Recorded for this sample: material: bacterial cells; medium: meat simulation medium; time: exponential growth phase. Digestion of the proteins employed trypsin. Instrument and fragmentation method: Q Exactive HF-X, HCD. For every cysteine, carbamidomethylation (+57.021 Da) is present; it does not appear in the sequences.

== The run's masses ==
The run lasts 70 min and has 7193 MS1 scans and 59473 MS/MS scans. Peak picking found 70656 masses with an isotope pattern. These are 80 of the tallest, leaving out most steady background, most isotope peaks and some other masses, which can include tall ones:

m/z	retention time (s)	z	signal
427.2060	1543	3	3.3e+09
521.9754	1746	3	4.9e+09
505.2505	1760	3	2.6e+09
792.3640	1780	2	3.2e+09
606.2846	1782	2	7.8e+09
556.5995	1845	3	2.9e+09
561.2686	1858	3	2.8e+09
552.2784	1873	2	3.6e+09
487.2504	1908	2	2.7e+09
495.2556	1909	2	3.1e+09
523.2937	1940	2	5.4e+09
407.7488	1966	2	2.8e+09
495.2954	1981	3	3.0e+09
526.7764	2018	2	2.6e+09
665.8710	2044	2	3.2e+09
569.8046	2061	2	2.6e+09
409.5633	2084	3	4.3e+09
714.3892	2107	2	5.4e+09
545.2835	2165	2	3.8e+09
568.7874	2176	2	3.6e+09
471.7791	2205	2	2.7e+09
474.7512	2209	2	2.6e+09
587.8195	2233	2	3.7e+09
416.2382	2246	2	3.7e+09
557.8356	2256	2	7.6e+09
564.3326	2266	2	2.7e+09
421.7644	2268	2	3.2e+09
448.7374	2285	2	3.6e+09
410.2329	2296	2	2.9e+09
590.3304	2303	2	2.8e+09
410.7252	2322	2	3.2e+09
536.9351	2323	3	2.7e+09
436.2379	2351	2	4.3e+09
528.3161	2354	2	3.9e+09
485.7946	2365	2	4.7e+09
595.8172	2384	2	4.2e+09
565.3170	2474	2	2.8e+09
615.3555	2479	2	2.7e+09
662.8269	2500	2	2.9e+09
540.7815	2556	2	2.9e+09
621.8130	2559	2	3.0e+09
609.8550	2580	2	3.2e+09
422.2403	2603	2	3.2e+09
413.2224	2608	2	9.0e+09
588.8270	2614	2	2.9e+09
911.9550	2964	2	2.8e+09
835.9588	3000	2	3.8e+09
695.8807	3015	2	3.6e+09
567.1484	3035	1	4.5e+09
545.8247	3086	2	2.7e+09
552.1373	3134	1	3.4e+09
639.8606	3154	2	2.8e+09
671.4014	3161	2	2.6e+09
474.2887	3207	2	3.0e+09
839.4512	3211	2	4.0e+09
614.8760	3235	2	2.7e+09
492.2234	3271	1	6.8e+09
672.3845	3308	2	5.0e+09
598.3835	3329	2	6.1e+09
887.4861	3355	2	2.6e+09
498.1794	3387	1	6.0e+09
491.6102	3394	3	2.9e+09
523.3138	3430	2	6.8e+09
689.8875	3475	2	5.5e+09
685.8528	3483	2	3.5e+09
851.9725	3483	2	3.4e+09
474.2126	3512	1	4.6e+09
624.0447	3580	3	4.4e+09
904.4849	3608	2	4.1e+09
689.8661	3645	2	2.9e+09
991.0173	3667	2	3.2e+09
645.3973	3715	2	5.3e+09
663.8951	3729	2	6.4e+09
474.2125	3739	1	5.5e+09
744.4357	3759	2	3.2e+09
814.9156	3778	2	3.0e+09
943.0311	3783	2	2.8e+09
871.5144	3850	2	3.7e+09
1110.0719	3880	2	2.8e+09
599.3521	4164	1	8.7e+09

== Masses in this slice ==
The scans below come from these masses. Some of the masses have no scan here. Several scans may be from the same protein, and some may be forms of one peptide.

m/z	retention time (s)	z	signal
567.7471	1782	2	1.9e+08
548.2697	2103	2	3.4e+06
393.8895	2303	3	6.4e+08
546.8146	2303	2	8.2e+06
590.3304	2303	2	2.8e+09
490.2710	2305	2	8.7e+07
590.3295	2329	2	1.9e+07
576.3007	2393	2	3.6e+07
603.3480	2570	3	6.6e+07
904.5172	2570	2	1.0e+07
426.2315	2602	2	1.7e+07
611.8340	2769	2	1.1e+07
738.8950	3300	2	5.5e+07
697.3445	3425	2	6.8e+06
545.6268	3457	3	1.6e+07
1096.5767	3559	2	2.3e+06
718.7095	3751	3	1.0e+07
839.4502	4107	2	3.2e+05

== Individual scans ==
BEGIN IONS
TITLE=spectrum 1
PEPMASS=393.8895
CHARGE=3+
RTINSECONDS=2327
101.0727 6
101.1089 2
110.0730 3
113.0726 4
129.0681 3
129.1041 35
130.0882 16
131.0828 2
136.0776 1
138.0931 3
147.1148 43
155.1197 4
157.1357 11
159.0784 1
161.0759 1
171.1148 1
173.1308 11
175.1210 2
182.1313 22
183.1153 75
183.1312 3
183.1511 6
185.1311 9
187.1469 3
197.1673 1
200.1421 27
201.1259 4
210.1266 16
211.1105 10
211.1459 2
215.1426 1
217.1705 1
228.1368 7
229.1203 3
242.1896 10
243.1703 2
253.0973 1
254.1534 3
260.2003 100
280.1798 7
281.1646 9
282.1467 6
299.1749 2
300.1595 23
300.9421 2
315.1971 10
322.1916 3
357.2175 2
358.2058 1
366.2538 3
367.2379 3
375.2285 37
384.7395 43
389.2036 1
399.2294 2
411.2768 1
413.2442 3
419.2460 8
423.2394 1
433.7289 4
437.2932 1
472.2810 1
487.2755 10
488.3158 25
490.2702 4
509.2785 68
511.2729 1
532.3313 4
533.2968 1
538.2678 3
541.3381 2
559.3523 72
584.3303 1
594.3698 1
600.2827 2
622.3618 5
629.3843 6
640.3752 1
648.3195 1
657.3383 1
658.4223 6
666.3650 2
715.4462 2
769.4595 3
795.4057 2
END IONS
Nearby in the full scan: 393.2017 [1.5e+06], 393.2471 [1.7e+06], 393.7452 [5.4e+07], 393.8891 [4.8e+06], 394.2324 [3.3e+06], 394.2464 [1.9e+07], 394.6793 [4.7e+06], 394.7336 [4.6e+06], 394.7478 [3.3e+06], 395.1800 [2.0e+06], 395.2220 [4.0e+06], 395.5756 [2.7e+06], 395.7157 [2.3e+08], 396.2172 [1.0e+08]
Ranking:
1. SLLAEKDFTR (highly likely)
Annotated peaks:
183.1153,b2-H2O+
173.1308,a2+
201.1259,b2+
490.2702,y8++
433.7289,y7++
367.2379,b4-H2O+
538.2678,y4+
175.1210,y1+
795.4057,y6+
666.3650,y5+
101.1089,K immonium
389.2036,y6-H2O++
423.2394,y3+
Apparently also in the isolation window: QVALDLK (2+), giving y1+ 147.1148, b2+ 228.1368, y2+ 260.2003, b3+ 299.1749, y3+ 375.2285, y4+ 488.3158, y5+ 559.3523, b6+ 640.3752, y6+ 658.4223

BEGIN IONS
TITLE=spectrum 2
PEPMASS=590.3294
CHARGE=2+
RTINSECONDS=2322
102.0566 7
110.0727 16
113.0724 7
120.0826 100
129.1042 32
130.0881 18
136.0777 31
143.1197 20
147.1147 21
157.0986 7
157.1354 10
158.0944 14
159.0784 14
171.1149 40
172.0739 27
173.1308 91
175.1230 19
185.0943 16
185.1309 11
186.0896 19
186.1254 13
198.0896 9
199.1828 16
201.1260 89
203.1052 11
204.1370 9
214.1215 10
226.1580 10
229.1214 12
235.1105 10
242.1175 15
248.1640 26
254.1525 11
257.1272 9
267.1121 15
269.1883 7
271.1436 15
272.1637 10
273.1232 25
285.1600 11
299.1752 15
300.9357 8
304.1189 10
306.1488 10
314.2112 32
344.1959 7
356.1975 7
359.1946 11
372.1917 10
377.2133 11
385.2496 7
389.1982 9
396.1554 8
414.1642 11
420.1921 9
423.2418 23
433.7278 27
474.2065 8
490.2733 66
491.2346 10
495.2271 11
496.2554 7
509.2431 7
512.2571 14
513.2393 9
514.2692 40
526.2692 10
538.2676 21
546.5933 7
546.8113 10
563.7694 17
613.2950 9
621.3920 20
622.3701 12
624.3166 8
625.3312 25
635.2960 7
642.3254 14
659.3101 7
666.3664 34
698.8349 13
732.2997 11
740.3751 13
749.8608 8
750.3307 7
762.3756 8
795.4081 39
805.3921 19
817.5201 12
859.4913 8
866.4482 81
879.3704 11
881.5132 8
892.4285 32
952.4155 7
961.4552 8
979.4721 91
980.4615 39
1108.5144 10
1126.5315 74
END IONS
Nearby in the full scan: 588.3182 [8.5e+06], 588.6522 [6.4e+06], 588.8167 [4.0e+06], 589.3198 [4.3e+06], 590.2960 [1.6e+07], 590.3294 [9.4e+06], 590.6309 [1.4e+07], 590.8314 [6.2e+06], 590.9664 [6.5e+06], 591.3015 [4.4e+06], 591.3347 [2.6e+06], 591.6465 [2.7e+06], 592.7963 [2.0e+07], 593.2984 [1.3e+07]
The same neutral mass as scan 1, in a different charge state and at about the same time. Shared peaks include that scan's b2+, y1+, y3+, y4+, y5+, y6+, y7++ and y8++.
Ranking:
1. SLLAEKDFTR (almost certain)
Annotated peaks:
120.0826,F immonium
173.1308,a2+
201.1260,b2+
866.4482,y7+
490.2733,y8++
795.4081,y6+
666.3664,y5+
314.2112,b3+
433.7278,y7++
423.2418,y3+
538.2676,y4+
175.1230,y1+
158.0944,y1-NH3+
546.8113,y9++
385.2496,b4+
102.0566,E immonium
Apparently also in the isolation window: LGTTGNVFSSYQHETK (3+), giving y1+ 147.1147, b2+ 171.1149, y2+ 248.1640, b3+ 272.1637, y4+ 514.2692, y5+ 642.3254, y6+ 805.3921, y7+ 892.4285, y9+ 1126.5315

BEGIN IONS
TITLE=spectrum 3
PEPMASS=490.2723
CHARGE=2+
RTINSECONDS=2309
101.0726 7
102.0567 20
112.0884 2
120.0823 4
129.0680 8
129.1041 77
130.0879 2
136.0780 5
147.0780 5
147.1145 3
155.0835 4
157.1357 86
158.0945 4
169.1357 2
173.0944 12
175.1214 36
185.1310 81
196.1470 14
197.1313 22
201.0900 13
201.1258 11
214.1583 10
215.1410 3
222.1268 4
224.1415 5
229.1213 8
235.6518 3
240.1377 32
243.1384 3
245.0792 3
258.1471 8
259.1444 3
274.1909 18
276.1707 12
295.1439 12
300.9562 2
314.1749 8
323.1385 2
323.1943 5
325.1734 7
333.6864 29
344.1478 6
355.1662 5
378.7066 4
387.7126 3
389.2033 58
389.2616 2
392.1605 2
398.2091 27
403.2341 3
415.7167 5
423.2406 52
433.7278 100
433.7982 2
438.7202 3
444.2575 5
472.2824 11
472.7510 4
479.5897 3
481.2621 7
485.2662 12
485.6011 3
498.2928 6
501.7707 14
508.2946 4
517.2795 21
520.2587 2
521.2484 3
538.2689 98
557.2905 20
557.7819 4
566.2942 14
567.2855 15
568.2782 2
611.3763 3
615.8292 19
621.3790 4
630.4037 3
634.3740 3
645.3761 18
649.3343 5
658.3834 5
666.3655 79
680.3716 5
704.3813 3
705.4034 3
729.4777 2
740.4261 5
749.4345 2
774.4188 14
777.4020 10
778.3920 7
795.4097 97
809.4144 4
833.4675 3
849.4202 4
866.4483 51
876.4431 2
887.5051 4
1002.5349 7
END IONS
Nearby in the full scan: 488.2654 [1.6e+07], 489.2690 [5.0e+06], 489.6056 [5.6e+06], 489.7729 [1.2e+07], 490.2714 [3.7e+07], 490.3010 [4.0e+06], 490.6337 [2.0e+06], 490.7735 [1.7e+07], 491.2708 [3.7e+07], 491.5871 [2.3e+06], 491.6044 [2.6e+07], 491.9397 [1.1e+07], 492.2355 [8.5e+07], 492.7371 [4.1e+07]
Against scan 2, this peptide measures about 200.11 Da lighter. Recurring here: that scan's y1+, y3+, y4+, y5+, y6+, y7+ and y7++. Shifted by that mass: scan 2's b4+ to 185.1310 (b2+ here).
Ranking:
1. LAEKDFTR (almost certain)
Annotated peaks:
433.7278,y7++
538.2689,y4+
795.4097,y6+
157.1357,a2+
185.1310,b2+
666.3655,y5+
389.2033,y6-H2O++
423.2406,y3+
866.4483,y7+
175.1214,y1+
240.1377,internal EK-H2O
333.6864,y5++
398.2091,y6++
102.0567,E immonium
201.0900,internal AE
276.1707,y2+
173.0944,internal AE-CO
777.4020,y6-H2O+
314.1749,b3+
258.1471,internal EK
325.1734,y5-NH3++
481.2621,p-H2O++
649.3343,y5-NH3+
158.0945,y1-NH3+
120.0823,F immonium
849.4202,y7-NH3+
259.1444,y2-NH3+
112.0884,R-NH3 immonium
520.2587,y4-H2O+

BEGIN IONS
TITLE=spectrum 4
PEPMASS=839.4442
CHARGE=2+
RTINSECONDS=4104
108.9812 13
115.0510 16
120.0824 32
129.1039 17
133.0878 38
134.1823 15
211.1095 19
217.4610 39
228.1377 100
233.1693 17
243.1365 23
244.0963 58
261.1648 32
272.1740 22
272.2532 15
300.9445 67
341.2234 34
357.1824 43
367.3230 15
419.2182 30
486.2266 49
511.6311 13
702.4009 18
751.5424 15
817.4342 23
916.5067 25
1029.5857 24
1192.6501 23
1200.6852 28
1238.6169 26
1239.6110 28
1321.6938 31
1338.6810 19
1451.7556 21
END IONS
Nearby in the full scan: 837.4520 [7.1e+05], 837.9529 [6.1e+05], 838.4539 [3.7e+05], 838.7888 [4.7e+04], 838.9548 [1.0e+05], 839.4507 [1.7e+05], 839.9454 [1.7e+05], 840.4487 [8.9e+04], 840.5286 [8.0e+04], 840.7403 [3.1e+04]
Ranking:
1. (carb)-AELEYLVDFSAHLK (highly likely)
Annotated peaks:
244.0963,b2+
486.2266,b4+
357.1824,b3+
120.0824,F immonium
1321.6938,y11+
916.5067,y8+
1029.5857,y9+
817.4342,y7+
1192.6501,y10+
702.4009,y6+
129.1039,y1-H2O+
115.0510,b1+

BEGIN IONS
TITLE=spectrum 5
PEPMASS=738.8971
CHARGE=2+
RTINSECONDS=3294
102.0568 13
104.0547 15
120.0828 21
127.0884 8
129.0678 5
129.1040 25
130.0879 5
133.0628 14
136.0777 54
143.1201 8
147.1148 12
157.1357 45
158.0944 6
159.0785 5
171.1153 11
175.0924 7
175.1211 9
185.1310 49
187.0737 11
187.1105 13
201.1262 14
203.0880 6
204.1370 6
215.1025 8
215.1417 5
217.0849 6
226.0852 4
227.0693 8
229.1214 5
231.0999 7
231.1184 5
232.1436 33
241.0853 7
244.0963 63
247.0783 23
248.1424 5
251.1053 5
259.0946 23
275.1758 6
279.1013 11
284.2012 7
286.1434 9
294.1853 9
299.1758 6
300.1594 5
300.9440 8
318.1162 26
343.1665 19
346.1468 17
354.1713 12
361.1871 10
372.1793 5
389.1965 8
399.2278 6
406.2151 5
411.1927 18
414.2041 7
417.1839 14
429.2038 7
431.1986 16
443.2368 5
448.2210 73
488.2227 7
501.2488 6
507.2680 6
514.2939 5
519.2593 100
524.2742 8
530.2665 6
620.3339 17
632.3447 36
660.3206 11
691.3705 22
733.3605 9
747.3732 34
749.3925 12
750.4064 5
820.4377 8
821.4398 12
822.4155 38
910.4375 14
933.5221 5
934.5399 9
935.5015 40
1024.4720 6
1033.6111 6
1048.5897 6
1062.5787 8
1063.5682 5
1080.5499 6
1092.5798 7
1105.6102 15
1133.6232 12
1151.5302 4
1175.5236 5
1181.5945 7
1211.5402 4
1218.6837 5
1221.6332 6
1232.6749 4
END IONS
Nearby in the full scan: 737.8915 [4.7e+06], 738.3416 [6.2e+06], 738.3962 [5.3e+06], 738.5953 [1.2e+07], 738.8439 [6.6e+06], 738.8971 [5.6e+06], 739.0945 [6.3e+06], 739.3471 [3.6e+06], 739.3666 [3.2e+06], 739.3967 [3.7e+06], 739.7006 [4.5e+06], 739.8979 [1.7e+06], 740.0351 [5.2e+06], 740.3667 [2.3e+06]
Ranking:
1. EELGLLMAGSSLEK (almost certain)
Annotated peaks:
935.5015,y9+
822.4155,y8+
129.1040,y1-H2O+
259.0946,b2+
691.3705,y7+
411.1927,b4-H2O+
620.3339,y6+
1105.6102,y11+
104.0547,M immonium
102.0568,a1+
147.1148,y1+
354.1713,b3-H2O+
524.2742,b5-H2O+
429.2038,b4+
241.0853,b2-H2O+
231.0999,a2+
1048.5897,y10+
1218.6837,y12+
130.0879,y1-NH3+
372.1793,b3+

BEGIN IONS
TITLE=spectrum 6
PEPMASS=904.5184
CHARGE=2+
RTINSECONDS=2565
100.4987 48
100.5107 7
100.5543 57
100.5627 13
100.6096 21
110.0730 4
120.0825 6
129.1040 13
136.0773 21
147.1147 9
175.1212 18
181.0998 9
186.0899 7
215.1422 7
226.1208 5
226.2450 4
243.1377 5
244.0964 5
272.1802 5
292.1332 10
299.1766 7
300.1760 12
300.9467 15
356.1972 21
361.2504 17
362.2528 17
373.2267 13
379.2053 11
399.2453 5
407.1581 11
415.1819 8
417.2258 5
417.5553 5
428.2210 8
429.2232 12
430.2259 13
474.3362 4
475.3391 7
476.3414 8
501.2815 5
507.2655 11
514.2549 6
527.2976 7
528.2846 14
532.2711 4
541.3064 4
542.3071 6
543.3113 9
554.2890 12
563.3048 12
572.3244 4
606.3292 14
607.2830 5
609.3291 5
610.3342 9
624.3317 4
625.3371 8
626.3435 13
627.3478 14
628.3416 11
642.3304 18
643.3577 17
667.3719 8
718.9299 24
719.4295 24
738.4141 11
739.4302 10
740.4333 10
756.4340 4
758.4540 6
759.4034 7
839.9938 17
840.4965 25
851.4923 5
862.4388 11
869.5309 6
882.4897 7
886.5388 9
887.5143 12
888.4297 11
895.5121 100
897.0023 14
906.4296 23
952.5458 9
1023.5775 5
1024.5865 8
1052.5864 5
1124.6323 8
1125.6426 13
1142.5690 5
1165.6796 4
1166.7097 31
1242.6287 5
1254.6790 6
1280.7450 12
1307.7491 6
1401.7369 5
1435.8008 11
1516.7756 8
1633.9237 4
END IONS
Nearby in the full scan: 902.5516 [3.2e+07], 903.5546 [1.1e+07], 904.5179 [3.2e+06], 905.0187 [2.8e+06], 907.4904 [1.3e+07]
Ranking:
1. ELERNPSLLIAAQPTR (almost certain)
Annotated peaks:
895.5121,p-H2O++
1166.7097,y11+
840.4965,y15++ isotope
719.4295,y13++ isotope
718.9299,y13++
356.1972,y3-NH3+
175.1212,y1+
642.3304,b5+
643.3577,y6+
839.9938,y15++
528.2846,b4+
373.2267,y3+
626.3435,y6-NH3+
1280.7450,y12+
1435.8008,b13+
739.4302,y7-NH3+
1024.5865,a9+
215.1422,a2+
869.5309,y8+
1307.7491,b12+
1052.5864,b9+
243.1377,b2+
501.2815,y4+
1165.6796,b10+
756.4340,y7+
1633.9237,b15+
572.3244,y5+

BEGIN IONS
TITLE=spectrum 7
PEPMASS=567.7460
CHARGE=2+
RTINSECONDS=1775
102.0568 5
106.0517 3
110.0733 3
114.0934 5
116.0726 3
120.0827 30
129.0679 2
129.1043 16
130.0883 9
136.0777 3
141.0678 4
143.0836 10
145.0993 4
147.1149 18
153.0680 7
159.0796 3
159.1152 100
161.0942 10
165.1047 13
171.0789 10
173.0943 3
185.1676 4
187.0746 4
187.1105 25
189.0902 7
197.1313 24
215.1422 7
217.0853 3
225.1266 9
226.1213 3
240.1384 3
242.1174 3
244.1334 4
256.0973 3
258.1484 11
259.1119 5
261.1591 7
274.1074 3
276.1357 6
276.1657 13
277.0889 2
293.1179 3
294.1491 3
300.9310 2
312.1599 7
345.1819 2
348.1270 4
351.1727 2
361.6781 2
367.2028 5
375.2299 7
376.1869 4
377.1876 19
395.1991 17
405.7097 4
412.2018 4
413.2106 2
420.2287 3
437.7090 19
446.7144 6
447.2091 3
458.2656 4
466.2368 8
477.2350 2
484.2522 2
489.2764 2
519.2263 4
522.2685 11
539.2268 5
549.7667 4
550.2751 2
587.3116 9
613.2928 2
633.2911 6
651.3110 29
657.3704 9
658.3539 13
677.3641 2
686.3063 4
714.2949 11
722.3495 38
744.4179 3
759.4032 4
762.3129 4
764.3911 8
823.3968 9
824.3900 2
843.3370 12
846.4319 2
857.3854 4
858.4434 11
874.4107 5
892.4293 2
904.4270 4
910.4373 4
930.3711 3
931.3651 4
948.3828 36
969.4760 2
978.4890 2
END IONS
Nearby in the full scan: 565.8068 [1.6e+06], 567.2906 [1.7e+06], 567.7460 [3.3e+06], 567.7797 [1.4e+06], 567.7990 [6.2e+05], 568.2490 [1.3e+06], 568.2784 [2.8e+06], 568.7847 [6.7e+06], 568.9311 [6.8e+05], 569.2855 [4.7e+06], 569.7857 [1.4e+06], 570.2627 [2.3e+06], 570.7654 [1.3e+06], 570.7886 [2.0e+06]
Ranking:
1. SVGEENHFES (highly likely)
Annotated peaks:
159.1152,a2+
948.3828,y8+
120.0827,F immonium
187.1105,b2+
102.0568,E immonium
519.2263,y4+
762.3129,y6+
244.1334,b3+
931.3651,y8-NH3+
217.0853,y2-H2O+
110.0733,H immonium
106.0517,y1+
930.3711,y8-H2O+
226.1213,b3-H2O+

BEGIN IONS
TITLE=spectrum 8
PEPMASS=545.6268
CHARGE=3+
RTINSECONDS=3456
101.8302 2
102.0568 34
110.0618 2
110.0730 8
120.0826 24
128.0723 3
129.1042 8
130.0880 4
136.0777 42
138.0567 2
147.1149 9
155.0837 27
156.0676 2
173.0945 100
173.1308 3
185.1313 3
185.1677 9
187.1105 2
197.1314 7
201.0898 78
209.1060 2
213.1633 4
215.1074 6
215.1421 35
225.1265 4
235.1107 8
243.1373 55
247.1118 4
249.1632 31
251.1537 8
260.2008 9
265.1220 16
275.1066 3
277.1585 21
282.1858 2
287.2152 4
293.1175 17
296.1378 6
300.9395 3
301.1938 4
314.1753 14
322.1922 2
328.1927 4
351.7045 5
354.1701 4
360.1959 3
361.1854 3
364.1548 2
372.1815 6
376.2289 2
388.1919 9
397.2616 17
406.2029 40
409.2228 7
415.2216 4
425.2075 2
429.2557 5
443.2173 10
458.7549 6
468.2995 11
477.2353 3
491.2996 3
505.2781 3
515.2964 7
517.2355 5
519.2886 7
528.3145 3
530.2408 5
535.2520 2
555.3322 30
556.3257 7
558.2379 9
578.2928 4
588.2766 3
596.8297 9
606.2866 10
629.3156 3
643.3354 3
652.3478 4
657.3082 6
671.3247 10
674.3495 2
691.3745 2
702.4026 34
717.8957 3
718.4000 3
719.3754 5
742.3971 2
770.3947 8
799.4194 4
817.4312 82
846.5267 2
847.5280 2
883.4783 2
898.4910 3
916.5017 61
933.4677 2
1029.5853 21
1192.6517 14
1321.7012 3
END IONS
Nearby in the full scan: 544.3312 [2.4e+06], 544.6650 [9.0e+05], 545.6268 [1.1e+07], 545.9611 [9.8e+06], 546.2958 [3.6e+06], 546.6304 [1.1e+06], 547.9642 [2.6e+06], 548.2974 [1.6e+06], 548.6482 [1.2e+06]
Compared with scan 4, the neutral mass is about 43.02 Da lighter. The peaks in common include scan 4's y6+, y7+, y8+, y9+, y10+ and y11+. Moved by the same mass: that scan's b3+ to 314.1753, b4+ to 443.2173.
Ranking:
1. AELEYLVDFSAHLK (almost certain)
Annotated peaks:
173.0945,a2+
817.4312,y7+
201.0898,b2+
916.5017,y8+
243.1373,internal EL
136.0777,Y immonium
406.2029,internal LEY
215.1421,internal EL-CO
702.4026,y6+
102.0568,E immonium
249.1632,internal YL-CO
555.3322,y5+
120.0826,F immonium
277.1585,internal YL
1029.5853,y9+
397.2616,y3+
293.1175,internal EY
265.1220,internal EY-CO
1192.6517,y10+
314.1753,b3+
468.2995,y4+
443.2173,b4+
606.2866,b5+
388.1919,internal LEY-H2O
147.1149,y1+
596.8297,y10++
185.1677,internal LV-CO
260.2008,y2+
110.0730,H immonium
235.1107,internal FS
251.1537,internal HL
129.1042,y1-H2O+
409.2228,y7++
515.2964,y9++
519.2886,internal LEYL
458.7549,y8++
215.1074,internal VD
296.1378,internal SAH
372.1815,internal ELE
719.3754,b6+
351.7045,y6++
354.1701,internal ELE-H2O
213.1633,internal LV
225.1265,internal EL-H2O
652.3478,y11-H2O++
578.2928,a5+
799.4194,y7-H2O+
130.0880,y1-NH3+
328.1927,internal LVD
415.2216,a4+
275.1066,internal EY-H2O
898.4910,y8-H2O+
718.4000,y12++ isotope
717.8957,y12++
1321.7012,y11+
588.2766,b5-H2O+
933.4677,b8+
691.3745,a6+
187.1105,internal VD-CO
376.2289,internal YLV
209.1060,internal AH
322.1922,internal AHL
425.2075,b4-H2O+

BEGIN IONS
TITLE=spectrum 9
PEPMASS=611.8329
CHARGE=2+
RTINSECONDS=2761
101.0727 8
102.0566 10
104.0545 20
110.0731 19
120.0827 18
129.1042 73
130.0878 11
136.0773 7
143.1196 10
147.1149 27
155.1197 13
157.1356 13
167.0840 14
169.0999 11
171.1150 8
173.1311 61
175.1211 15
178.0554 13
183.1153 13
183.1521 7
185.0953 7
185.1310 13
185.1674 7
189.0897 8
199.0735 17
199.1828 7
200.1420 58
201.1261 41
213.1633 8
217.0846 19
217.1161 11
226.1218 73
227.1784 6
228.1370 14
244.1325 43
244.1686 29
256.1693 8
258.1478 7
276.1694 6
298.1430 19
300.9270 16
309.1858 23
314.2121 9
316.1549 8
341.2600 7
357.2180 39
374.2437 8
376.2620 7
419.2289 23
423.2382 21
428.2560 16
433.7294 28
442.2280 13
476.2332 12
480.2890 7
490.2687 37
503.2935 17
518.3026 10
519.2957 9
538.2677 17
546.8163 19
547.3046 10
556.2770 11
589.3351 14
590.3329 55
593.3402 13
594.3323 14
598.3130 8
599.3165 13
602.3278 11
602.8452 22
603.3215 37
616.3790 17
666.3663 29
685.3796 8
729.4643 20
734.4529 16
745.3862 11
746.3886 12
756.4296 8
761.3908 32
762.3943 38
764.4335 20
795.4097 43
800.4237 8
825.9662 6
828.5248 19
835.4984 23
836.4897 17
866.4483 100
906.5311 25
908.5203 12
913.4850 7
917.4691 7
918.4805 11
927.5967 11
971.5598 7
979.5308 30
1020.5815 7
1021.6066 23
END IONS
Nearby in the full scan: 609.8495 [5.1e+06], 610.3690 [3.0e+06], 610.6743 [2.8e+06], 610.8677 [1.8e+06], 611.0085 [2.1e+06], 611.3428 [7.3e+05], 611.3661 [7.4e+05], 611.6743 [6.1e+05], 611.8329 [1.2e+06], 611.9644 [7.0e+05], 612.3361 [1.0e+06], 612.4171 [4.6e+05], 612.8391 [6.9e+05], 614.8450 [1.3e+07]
Against scan 1, the neutral mass is about 43.00 Da heavier. Recurring here: scan 1's y1+, y3+, y4+, y5+, y6+, y7++ and y8++. Moved by the same mass: that scan's b2+ to 244.1325.
Ranking:
1. (carb)-SLLAEKDFTR (highly likely)
Annotated peaks:
866.4483,y7+
226.1218,b2-H2O+
244.1325,b2+
795.4097,y6+
357.2180,b3+
490.2687,y8++
603.3215,p-NH3++
979.5308,y8+
666.3663,y5+
433.7294,y7++
423.2382,y3+
546.8163,y9++
120.0827,F immonium
538.2677,y4+
428.2560,b4+
175.1211,y1+
102.0566,E immonium
800.4237,b7+
276.1694,y2+

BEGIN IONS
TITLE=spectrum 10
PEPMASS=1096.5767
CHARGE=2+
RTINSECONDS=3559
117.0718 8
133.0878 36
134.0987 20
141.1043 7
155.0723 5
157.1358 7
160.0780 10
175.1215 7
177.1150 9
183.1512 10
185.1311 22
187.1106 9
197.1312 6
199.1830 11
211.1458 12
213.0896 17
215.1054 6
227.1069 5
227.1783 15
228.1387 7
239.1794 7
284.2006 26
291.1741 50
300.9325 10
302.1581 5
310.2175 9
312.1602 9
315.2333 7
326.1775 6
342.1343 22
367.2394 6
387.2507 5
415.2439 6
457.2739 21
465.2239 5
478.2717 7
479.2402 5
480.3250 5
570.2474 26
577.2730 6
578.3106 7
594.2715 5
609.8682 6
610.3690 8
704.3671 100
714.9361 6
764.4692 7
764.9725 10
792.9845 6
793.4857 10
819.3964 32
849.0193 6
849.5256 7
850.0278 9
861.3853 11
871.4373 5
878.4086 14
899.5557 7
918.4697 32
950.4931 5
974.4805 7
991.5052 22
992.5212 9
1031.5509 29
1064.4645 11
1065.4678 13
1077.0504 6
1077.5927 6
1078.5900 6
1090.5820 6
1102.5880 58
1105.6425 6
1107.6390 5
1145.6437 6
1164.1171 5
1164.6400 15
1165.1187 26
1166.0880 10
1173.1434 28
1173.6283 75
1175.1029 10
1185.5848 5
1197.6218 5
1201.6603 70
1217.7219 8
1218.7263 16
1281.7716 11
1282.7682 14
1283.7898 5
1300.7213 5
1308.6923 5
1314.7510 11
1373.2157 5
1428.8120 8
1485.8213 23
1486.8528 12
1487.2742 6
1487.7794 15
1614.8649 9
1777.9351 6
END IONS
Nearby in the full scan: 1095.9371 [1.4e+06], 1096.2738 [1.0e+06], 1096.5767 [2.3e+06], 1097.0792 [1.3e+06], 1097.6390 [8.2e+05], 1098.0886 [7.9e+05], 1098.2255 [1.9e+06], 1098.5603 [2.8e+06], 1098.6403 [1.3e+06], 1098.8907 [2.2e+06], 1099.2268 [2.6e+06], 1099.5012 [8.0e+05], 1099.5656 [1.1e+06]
Ranking:
1. IAVMYEGNIVAIVDPETTTR (highly likely)
Annotated peaks:
704.3671,y6+
1201.6603,y11+
1102.5880,y10+
819.3964,y7+
918.4697,y8+
1031.5509,y9+
284.2006,b3+
1485.8213,y14+
342.1343,internal DPE
185.1311,b2+
991.5052,b9+
1314.7510,y12+
1614.8649,y15+
312.1602,internal VDP
478.2717,y4+
175.1215,y1+
157.1358,a2+
578.3106,b5+
974.4805,b9-NH3+
1777.9351,y16+
415.2439,b4+
1090.5820,b10+
465.2239,internal AVMY
302.1581,internal AVM
387.2507,a4+

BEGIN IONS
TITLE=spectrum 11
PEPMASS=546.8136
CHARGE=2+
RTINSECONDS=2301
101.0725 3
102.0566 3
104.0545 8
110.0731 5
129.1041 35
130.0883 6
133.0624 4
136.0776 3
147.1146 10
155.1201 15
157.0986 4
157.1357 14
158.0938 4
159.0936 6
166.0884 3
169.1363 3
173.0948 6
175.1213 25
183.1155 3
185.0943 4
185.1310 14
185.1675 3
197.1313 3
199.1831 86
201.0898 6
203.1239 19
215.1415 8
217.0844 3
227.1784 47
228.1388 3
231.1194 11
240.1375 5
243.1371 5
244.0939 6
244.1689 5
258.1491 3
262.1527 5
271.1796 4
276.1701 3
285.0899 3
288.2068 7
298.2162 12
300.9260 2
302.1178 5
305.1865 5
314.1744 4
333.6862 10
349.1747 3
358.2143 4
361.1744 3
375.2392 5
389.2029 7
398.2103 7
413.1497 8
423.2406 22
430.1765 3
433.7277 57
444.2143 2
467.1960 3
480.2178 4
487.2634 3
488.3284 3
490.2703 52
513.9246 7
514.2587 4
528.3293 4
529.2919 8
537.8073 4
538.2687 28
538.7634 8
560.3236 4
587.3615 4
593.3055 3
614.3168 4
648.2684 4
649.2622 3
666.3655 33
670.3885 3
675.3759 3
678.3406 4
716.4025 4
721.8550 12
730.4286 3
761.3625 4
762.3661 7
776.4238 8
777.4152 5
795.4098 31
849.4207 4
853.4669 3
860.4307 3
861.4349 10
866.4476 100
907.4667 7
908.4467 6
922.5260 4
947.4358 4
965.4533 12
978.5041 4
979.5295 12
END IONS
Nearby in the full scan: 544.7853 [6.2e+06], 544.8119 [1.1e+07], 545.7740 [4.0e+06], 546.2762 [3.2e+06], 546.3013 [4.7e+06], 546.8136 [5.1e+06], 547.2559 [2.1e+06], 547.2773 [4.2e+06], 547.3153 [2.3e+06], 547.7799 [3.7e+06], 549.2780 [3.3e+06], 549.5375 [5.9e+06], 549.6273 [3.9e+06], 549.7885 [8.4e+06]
Relative to scan 2, this peptide measures about 87.03 Da lighter. Shared peaks include scan 2's y1+, y3+, y4+, y5+, y6+, y7+, y7++ and y8++. Moved by the same mass: scan 2's b3+ to 227.1784 (b2+ here), b4+ to 298.2162 (b3+ here).
Ranking:
1. LLAEKDFTR (almost certain)
Annotated peaks:
866.4476,y7+
199.1831,a2+
433.7277,y7++
490.2703,y8++
227.1784,b2+
666.3655,y5+
795.4098,y6+
538.2687,y4+
175.1213,y1+
423.2406,y3+
185.1310,internal LA
157.1357,internal LA-CO
979.5295,y8+
298.2162,b3+
333.6862,y5++
389.2029,y6-H2O++
398.2103,y6++
201.0898,internal AE
173.0948,internal AE-CO
240.1375,internal EK-H2O
849.4207,y7-NH3+
158.0938,y1-NH3+
537.8073,p-H2O++
314.1744,internal LAE
276.1701,y2+
102.0566,E immonium
258.1491,internal EK
670.3885,b6+
444.2143,internal AEKD

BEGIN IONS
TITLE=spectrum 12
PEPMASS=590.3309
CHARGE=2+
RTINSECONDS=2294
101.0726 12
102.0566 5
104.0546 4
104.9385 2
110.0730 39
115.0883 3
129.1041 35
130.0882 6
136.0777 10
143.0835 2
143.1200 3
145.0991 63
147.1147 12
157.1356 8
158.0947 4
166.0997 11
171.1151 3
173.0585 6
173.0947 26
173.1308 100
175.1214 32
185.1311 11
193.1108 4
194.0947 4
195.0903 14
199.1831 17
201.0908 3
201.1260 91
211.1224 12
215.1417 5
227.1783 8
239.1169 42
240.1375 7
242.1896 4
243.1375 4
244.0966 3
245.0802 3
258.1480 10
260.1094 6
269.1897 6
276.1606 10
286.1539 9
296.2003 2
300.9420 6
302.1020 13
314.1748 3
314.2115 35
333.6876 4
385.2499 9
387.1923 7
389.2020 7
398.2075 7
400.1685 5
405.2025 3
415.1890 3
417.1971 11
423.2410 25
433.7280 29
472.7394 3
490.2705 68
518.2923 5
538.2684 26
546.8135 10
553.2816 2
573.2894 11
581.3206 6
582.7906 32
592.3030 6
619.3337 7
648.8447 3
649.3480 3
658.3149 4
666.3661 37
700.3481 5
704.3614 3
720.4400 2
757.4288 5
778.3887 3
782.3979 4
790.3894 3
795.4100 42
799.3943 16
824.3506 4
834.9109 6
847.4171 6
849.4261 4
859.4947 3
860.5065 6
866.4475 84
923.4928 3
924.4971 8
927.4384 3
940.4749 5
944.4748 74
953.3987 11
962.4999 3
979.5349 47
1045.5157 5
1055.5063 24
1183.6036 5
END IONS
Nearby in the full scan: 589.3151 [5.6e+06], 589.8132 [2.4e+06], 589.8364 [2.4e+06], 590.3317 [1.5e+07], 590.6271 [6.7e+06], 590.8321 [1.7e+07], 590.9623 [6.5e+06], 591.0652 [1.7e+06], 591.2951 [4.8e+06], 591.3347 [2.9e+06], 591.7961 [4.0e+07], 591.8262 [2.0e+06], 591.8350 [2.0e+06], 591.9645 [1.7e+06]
Same neutral mass as scan 1, at another charge. Recurring here: that scan's b2+, y1+, y3+, y4+, y5+, y6+, y7++ and y8++.
Ranking:
1. SLLAEKDFTR (almost certain)
Annotated peaks:
173.1308,a2+
201.1260,b2+
866.4475,y7+
490.2705,y8++
979.5349,y8+
795.4100,y6+
666.3661,y5+
314.2115,b3+
175.1214,y1+
433.7280,y7++
538.2684,y4+
173.0947,internal AE-CO
423.2410,y3+
199.1831,internal LL-CO
185.1311,internal LA
258.1480,internal EK
546.8135,y9++
385.2499,b4+
157.1356,internal LA-CO
227.1783,internal LL
240.1375,internal EK-H2O
398.2075,y6++
389.2020,y6-H2O++
581.3206,p-H2O++
102.0566,E immonium
333.6876,y5++
158.0947,y1-NH3+
849.4261,y7-NH3+
314.1748,internal LAE
201.0908,internal AE
962.4999,y8-NH3+
778.3887,y6-NH3+
296.2003,b3-H2O+

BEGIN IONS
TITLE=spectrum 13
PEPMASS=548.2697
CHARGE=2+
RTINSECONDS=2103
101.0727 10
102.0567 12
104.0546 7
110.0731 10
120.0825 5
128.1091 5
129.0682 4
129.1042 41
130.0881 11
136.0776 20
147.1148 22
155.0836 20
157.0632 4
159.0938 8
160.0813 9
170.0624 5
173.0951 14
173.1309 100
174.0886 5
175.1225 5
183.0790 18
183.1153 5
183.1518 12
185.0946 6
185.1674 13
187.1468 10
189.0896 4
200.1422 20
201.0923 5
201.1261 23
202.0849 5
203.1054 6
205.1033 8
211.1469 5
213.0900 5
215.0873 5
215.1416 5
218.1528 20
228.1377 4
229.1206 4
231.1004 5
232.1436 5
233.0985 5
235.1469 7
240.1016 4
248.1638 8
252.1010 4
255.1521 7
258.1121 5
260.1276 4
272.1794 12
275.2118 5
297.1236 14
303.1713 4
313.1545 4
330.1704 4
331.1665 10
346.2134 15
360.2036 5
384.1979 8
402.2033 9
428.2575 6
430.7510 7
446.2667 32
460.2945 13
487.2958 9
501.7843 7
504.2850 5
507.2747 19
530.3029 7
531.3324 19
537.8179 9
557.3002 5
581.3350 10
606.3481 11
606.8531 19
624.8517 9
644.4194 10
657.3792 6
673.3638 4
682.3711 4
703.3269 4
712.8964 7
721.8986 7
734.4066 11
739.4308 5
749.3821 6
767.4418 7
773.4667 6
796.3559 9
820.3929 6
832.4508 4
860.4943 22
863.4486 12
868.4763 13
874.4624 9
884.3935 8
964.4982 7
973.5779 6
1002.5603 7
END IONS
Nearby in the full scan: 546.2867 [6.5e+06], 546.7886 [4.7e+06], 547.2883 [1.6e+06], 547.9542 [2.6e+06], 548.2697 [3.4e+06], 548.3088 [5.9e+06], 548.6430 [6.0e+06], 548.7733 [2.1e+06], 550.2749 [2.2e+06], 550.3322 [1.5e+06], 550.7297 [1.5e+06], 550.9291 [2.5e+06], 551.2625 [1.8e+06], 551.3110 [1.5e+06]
Ranking:
1. MTEQVFQGR (highly likely)
Annotated peaks:
507.2747,y4+
863.4486,y7+
102.0567,E immonium
606.3481,y5+
734.4066,y6+
101.0727,Q immonium
205.1033,a2+
964.4982,y8+
104.0546,M immonium
120.0825,F immonium
215.0873,b2-H2O+
175.1225,y1+
360.2036,y3+
232.1436,y2+
233.0985,b2+

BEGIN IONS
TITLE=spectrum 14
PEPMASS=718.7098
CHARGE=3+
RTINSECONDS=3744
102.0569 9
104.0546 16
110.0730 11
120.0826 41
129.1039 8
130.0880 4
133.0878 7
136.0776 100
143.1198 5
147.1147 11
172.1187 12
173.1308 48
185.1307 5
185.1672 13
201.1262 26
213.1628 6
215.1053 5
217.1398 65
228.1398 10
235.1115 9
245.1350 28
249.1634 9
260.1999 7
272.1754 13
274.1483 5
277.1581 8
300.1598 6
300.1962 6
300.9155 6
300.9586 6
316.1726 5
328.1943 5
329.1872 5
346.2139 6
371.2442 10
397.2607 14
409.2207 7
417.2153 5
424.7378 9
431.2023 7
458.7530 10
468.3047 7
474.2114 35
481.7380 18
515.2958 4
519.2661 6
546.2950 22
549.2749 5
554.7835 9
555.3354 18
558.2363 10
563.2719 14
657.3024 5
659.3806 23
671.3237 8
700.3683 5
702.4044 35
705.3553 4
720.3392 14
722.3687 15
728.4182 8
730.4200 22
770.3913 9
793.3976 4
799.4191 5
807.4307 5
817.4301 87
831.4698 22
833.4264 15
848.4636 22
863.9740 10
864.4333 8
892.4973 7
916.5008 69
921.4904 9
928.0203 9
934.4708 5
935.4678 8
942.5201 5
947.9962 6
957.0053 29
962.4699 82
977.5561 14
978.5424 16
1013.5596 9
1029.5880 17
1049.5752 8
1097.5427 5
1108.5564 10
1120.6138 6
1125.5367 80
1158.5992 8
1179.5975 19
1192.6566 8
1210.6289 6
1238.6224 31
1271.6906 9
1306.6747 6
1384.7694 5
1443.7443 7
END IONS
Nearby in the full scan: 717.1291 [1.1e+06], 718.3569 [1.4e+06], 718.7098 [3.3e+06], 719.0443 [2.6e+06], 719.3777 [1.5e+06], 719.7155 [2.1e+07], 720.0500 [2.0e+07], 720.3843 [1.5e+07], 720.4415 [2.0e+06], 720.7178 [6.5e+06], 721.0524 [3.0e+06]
Against scan 8, this peptide measures about 519.25 Da heavier. Shared peaks include scan 8's y6+, y7+, y7++, y8+, y8++, y9+, y9++ and y10+. Shifted by that mass: that scan's b2+ to 720.3392 (b6+ here), b3+ to 833.4264 (b7+ here), b4+ to 962.4699 (b8+ here), b5+ to 1125.5367 (b9+ here), b6+ to 1238.6224 (b10+ here).
Ranking:
1. DFTRAELEYLVDFSAHLK (almost certain)
Annotated peaks:
136.0776,Y immonium
817.4301,y7+
962.4699,b8+
1125.5367,b9+
916.5008,y8+
120.0826,F immonium
702.4044,y6+
1238.6224,b10+
481.7380,b8++
555.3354,y5+
1029.5880,y9+
833.4264,b7+
397.2607,y3+
563.2719,b9++
720.3392,b6+
185.1672,internal LV-CO
147.1147,y1+
110.0730,H immonium
458.7530,y8++
249.1634,internal YL-CO
235.1115,a2+
102.0569,E immonium
129.1039,y1-H2O+
277.1581,internal YL
1192.6566,y10+
468.3047,y4+
409.2207,y7++
260.1999,y2+
213.1628,internal LV
1210.6289,a10+
934.4708,a8+
1097.5427,a9+
417.2153,b7++
215.1053,internal VD
799.4191,y7-H2O+
130.0880,y1-NH3+
515.2958,y9++

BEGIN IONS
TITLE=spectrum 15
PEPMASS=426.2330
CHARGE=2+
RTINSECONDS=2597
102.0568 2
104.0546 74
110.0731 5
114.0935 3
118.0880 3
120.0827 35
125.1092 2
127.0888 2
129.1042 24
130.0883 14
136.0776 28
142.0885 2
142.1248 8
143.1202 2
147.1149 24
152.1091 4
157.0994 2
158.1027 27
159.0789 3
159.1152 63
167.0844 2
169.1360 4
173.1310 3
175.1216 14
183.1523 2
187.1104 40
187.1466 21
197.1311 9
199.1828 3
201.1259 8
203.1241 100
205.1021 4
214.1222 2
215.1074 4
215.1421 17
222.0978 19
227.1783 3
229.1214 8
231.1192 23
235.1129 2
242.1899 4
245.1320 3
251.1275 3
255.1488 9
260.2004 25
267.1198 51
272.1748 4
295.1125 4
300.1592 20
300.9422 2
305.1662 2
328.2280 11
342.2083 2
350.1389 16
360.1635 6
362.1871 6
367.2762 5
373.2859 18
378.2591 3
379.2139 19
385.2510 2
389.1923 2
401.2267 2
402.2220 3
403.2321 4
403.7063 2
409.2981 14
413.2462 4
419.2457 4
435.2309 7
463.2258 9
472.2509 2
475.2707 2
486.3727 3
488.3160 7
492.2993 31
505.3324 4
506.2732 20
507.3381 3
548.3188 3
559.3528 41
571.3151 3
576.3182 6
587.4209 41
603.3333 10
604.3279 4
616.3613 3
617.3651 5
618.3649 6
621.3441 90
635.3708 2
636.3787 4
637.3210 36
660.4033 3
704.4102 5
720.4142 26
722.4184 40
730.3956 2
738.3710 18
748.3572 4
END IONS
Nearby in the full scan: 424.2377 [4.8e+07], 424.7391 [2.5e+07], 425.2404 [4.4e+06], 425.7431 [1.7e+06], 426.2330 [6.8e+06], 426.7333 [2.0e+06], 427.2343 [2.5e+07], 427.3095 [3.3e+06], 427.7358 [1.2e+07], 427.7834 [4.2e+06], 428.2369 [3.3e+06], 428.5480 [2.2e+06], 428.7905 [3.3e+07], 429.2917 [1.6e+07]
Ranking:
1. MVEIGFR (almost certain)
Annotated peaks:
203.1241,a2+
621.3441,y5+
104.0546,M immonium
120.0827,F immonium
492.2993,y4+
720.4142,y6+
231.1192,b2+
300.1592,internal EIG
379.2139,y3+
175.1216,y1+
603.3333,y5-H2O+
360.1635,b3+
362.1871,y3-NH3+
102.0568,E immonium
342.2083,internal VEI
305.1662,y2-NH3+
475.2707,y4-NH3+

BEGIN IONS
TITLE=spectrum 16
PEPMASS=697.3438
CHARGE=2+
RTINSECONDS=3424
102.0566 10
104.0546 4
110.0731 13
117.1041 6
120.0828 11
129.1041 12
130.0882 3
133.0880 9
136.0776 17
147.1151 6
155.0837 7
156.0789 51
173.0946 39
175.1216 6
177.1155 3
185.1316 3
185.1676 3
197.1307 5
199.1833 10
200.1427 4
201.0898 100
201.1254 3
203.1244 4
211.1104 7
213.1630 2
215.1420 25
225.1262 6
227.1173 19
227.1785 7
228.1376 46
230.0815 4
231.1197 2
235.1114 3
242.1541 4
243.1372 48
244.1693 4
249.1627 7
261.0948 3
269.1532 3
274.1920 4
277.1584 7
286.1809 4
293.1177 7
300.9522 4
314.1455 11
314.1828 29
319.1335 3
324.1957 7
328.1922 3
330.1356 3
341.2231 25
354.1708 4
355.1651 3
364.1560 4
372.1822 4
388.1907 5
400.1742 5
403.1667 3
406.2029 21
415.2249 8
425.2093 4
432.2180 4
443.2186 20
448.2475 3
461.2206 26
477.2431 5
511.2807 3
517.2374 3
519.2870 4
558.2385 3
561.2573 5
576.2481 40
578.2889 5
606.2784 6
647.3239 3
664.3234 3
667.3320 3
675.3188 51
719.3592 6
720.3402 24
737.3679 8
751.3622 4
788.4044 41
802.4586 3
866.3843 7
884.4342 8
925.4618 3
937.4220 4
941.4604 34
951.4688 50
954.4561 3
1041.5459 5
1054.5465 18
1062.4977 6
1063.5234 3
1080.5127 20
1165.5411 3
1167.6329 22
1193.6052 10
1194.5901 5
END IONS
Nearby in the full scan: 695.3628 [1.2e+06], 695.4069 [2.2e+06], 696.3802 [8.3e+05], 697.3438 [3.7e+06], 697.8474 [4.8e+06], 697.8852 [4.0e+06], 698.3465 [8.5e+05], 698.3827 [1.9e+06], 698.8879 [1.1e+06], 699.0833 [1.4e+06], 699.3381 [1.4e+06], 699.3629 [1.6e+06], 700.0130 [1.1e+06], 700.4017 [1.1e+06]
Against scan 8, the neutral mass is about 241.19 Da lighter. Shared peaks include scan 8's b2+, b4+ and b5+. Moved by the same mass: scan 8's y3+ to 156.0789 (y1+ here), y4+ to 227.1173 (y2+ here), y6+ to 461.2206 (y4+ here), y7+ to 576.2481 (y5+ here), y8+ to 675.3188 (y6+ here).
Ranking:
1. AELEYLVDFSAH (almost certain)
Annotated peaks:
201.0898,b2+
675.3188,y6+
156.0789,y1+
951.4688,y8+
243.1372,internal EL
788.4044,y7+
576.2481,y5+
173.0946,a2+
461.2206,y4+
215.1420,internal EL-CO
406.2029,internal LEY
1080.5127,y9+
443.2186,b4+
227.1173,y2+
136.0776,Y immonium
110.0731,H immonium
120.0828,F immonium
1193.6052,y10+
102.0566,E immonium
415.2249,a4+
277.1584,internal YL
249.1627,internal YL-CO
293.1177,internal EY
1062.4977,y9-H2O+
225.1262,internal EL-H2O
606.2784,b5+
388.1907,internal LEY-H2O
578.2889,a5+
372.1822,internal ELE
286.1809,a3+
354.1708,internal ELE-H2O
425.2093,b4-H2O+
519.2870,internal LEYL
235.1114,internal FS
558.2385,y5-H2O+
185.1676,internal LV-CO
328.1922,internal LVD
213.1630,internal LV

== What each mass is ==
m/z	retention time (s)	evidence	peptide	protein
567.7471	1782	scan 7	SVGEENHFES	Heme ABC transporter ATP-binding protein (A0A2R8A253)
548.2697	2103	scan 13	MTEQVFQGR	argF
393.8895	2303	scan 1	SLLAEKDFTR	argF
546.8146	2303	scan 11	LLAEKDFTR	argF
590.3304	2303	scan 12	SLLAEKDFTR	argF
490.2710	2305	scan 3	LAEKDFTR	argF
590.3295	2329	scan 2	SLLAEKDFTR	argF
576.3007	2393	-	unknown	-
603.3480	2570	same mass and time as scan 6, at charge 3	ELERNPSLLIAAQPTR	Heme ABC transporter ATP-binding protein (A0A2R8A253)
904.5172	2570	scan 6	ELERNPSLLIAAQPTR	Heme ABC transporter ATP-binding protein (A0A2R8A253)
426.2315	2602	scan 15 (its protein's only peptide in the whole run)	MVEIGFR	ABC transporter permease (A0AAW8RGI3) (rests on one peptide)
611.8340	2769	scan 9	(carb)-SLLAEKDFTR	argF
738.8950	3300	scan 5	EELGLLMAGSSLEK	Heme ABC transporter ATP-binding protein (A0A2R8A253)
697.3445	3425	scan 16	AELEYLVDFSAH	argF
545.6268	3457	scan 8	AELEYLVDFSAHLK	argF
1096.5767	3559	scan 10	IAVMYEGNIVAIVDPETTTR	Heme ABC transporter ATP-binding protein (A0A2R8A253)
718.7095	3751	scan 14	DFTRAELEYLVDFSAHLK	argF
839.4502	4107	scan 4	(carb)-AELEYLVDFSAHLK	argF

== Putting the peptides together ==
- Scans 1, 2, 3, 4, 8, 9, 11, 12, 13, 14 and 16: 7 peptides of Ornithine carbamoyltransferase (argF, A0AAW8R9Z6). These scans cover residues 1-33 of its 338 residues.
- Scans 5, 6, 7 and 10: 4 peptides of Heme ABC transporter ATP-binding protein (CKN69_12510, A0A2R8A253). These scans cover residues 418-433, 474-507 and 520-529 of its 529 residues.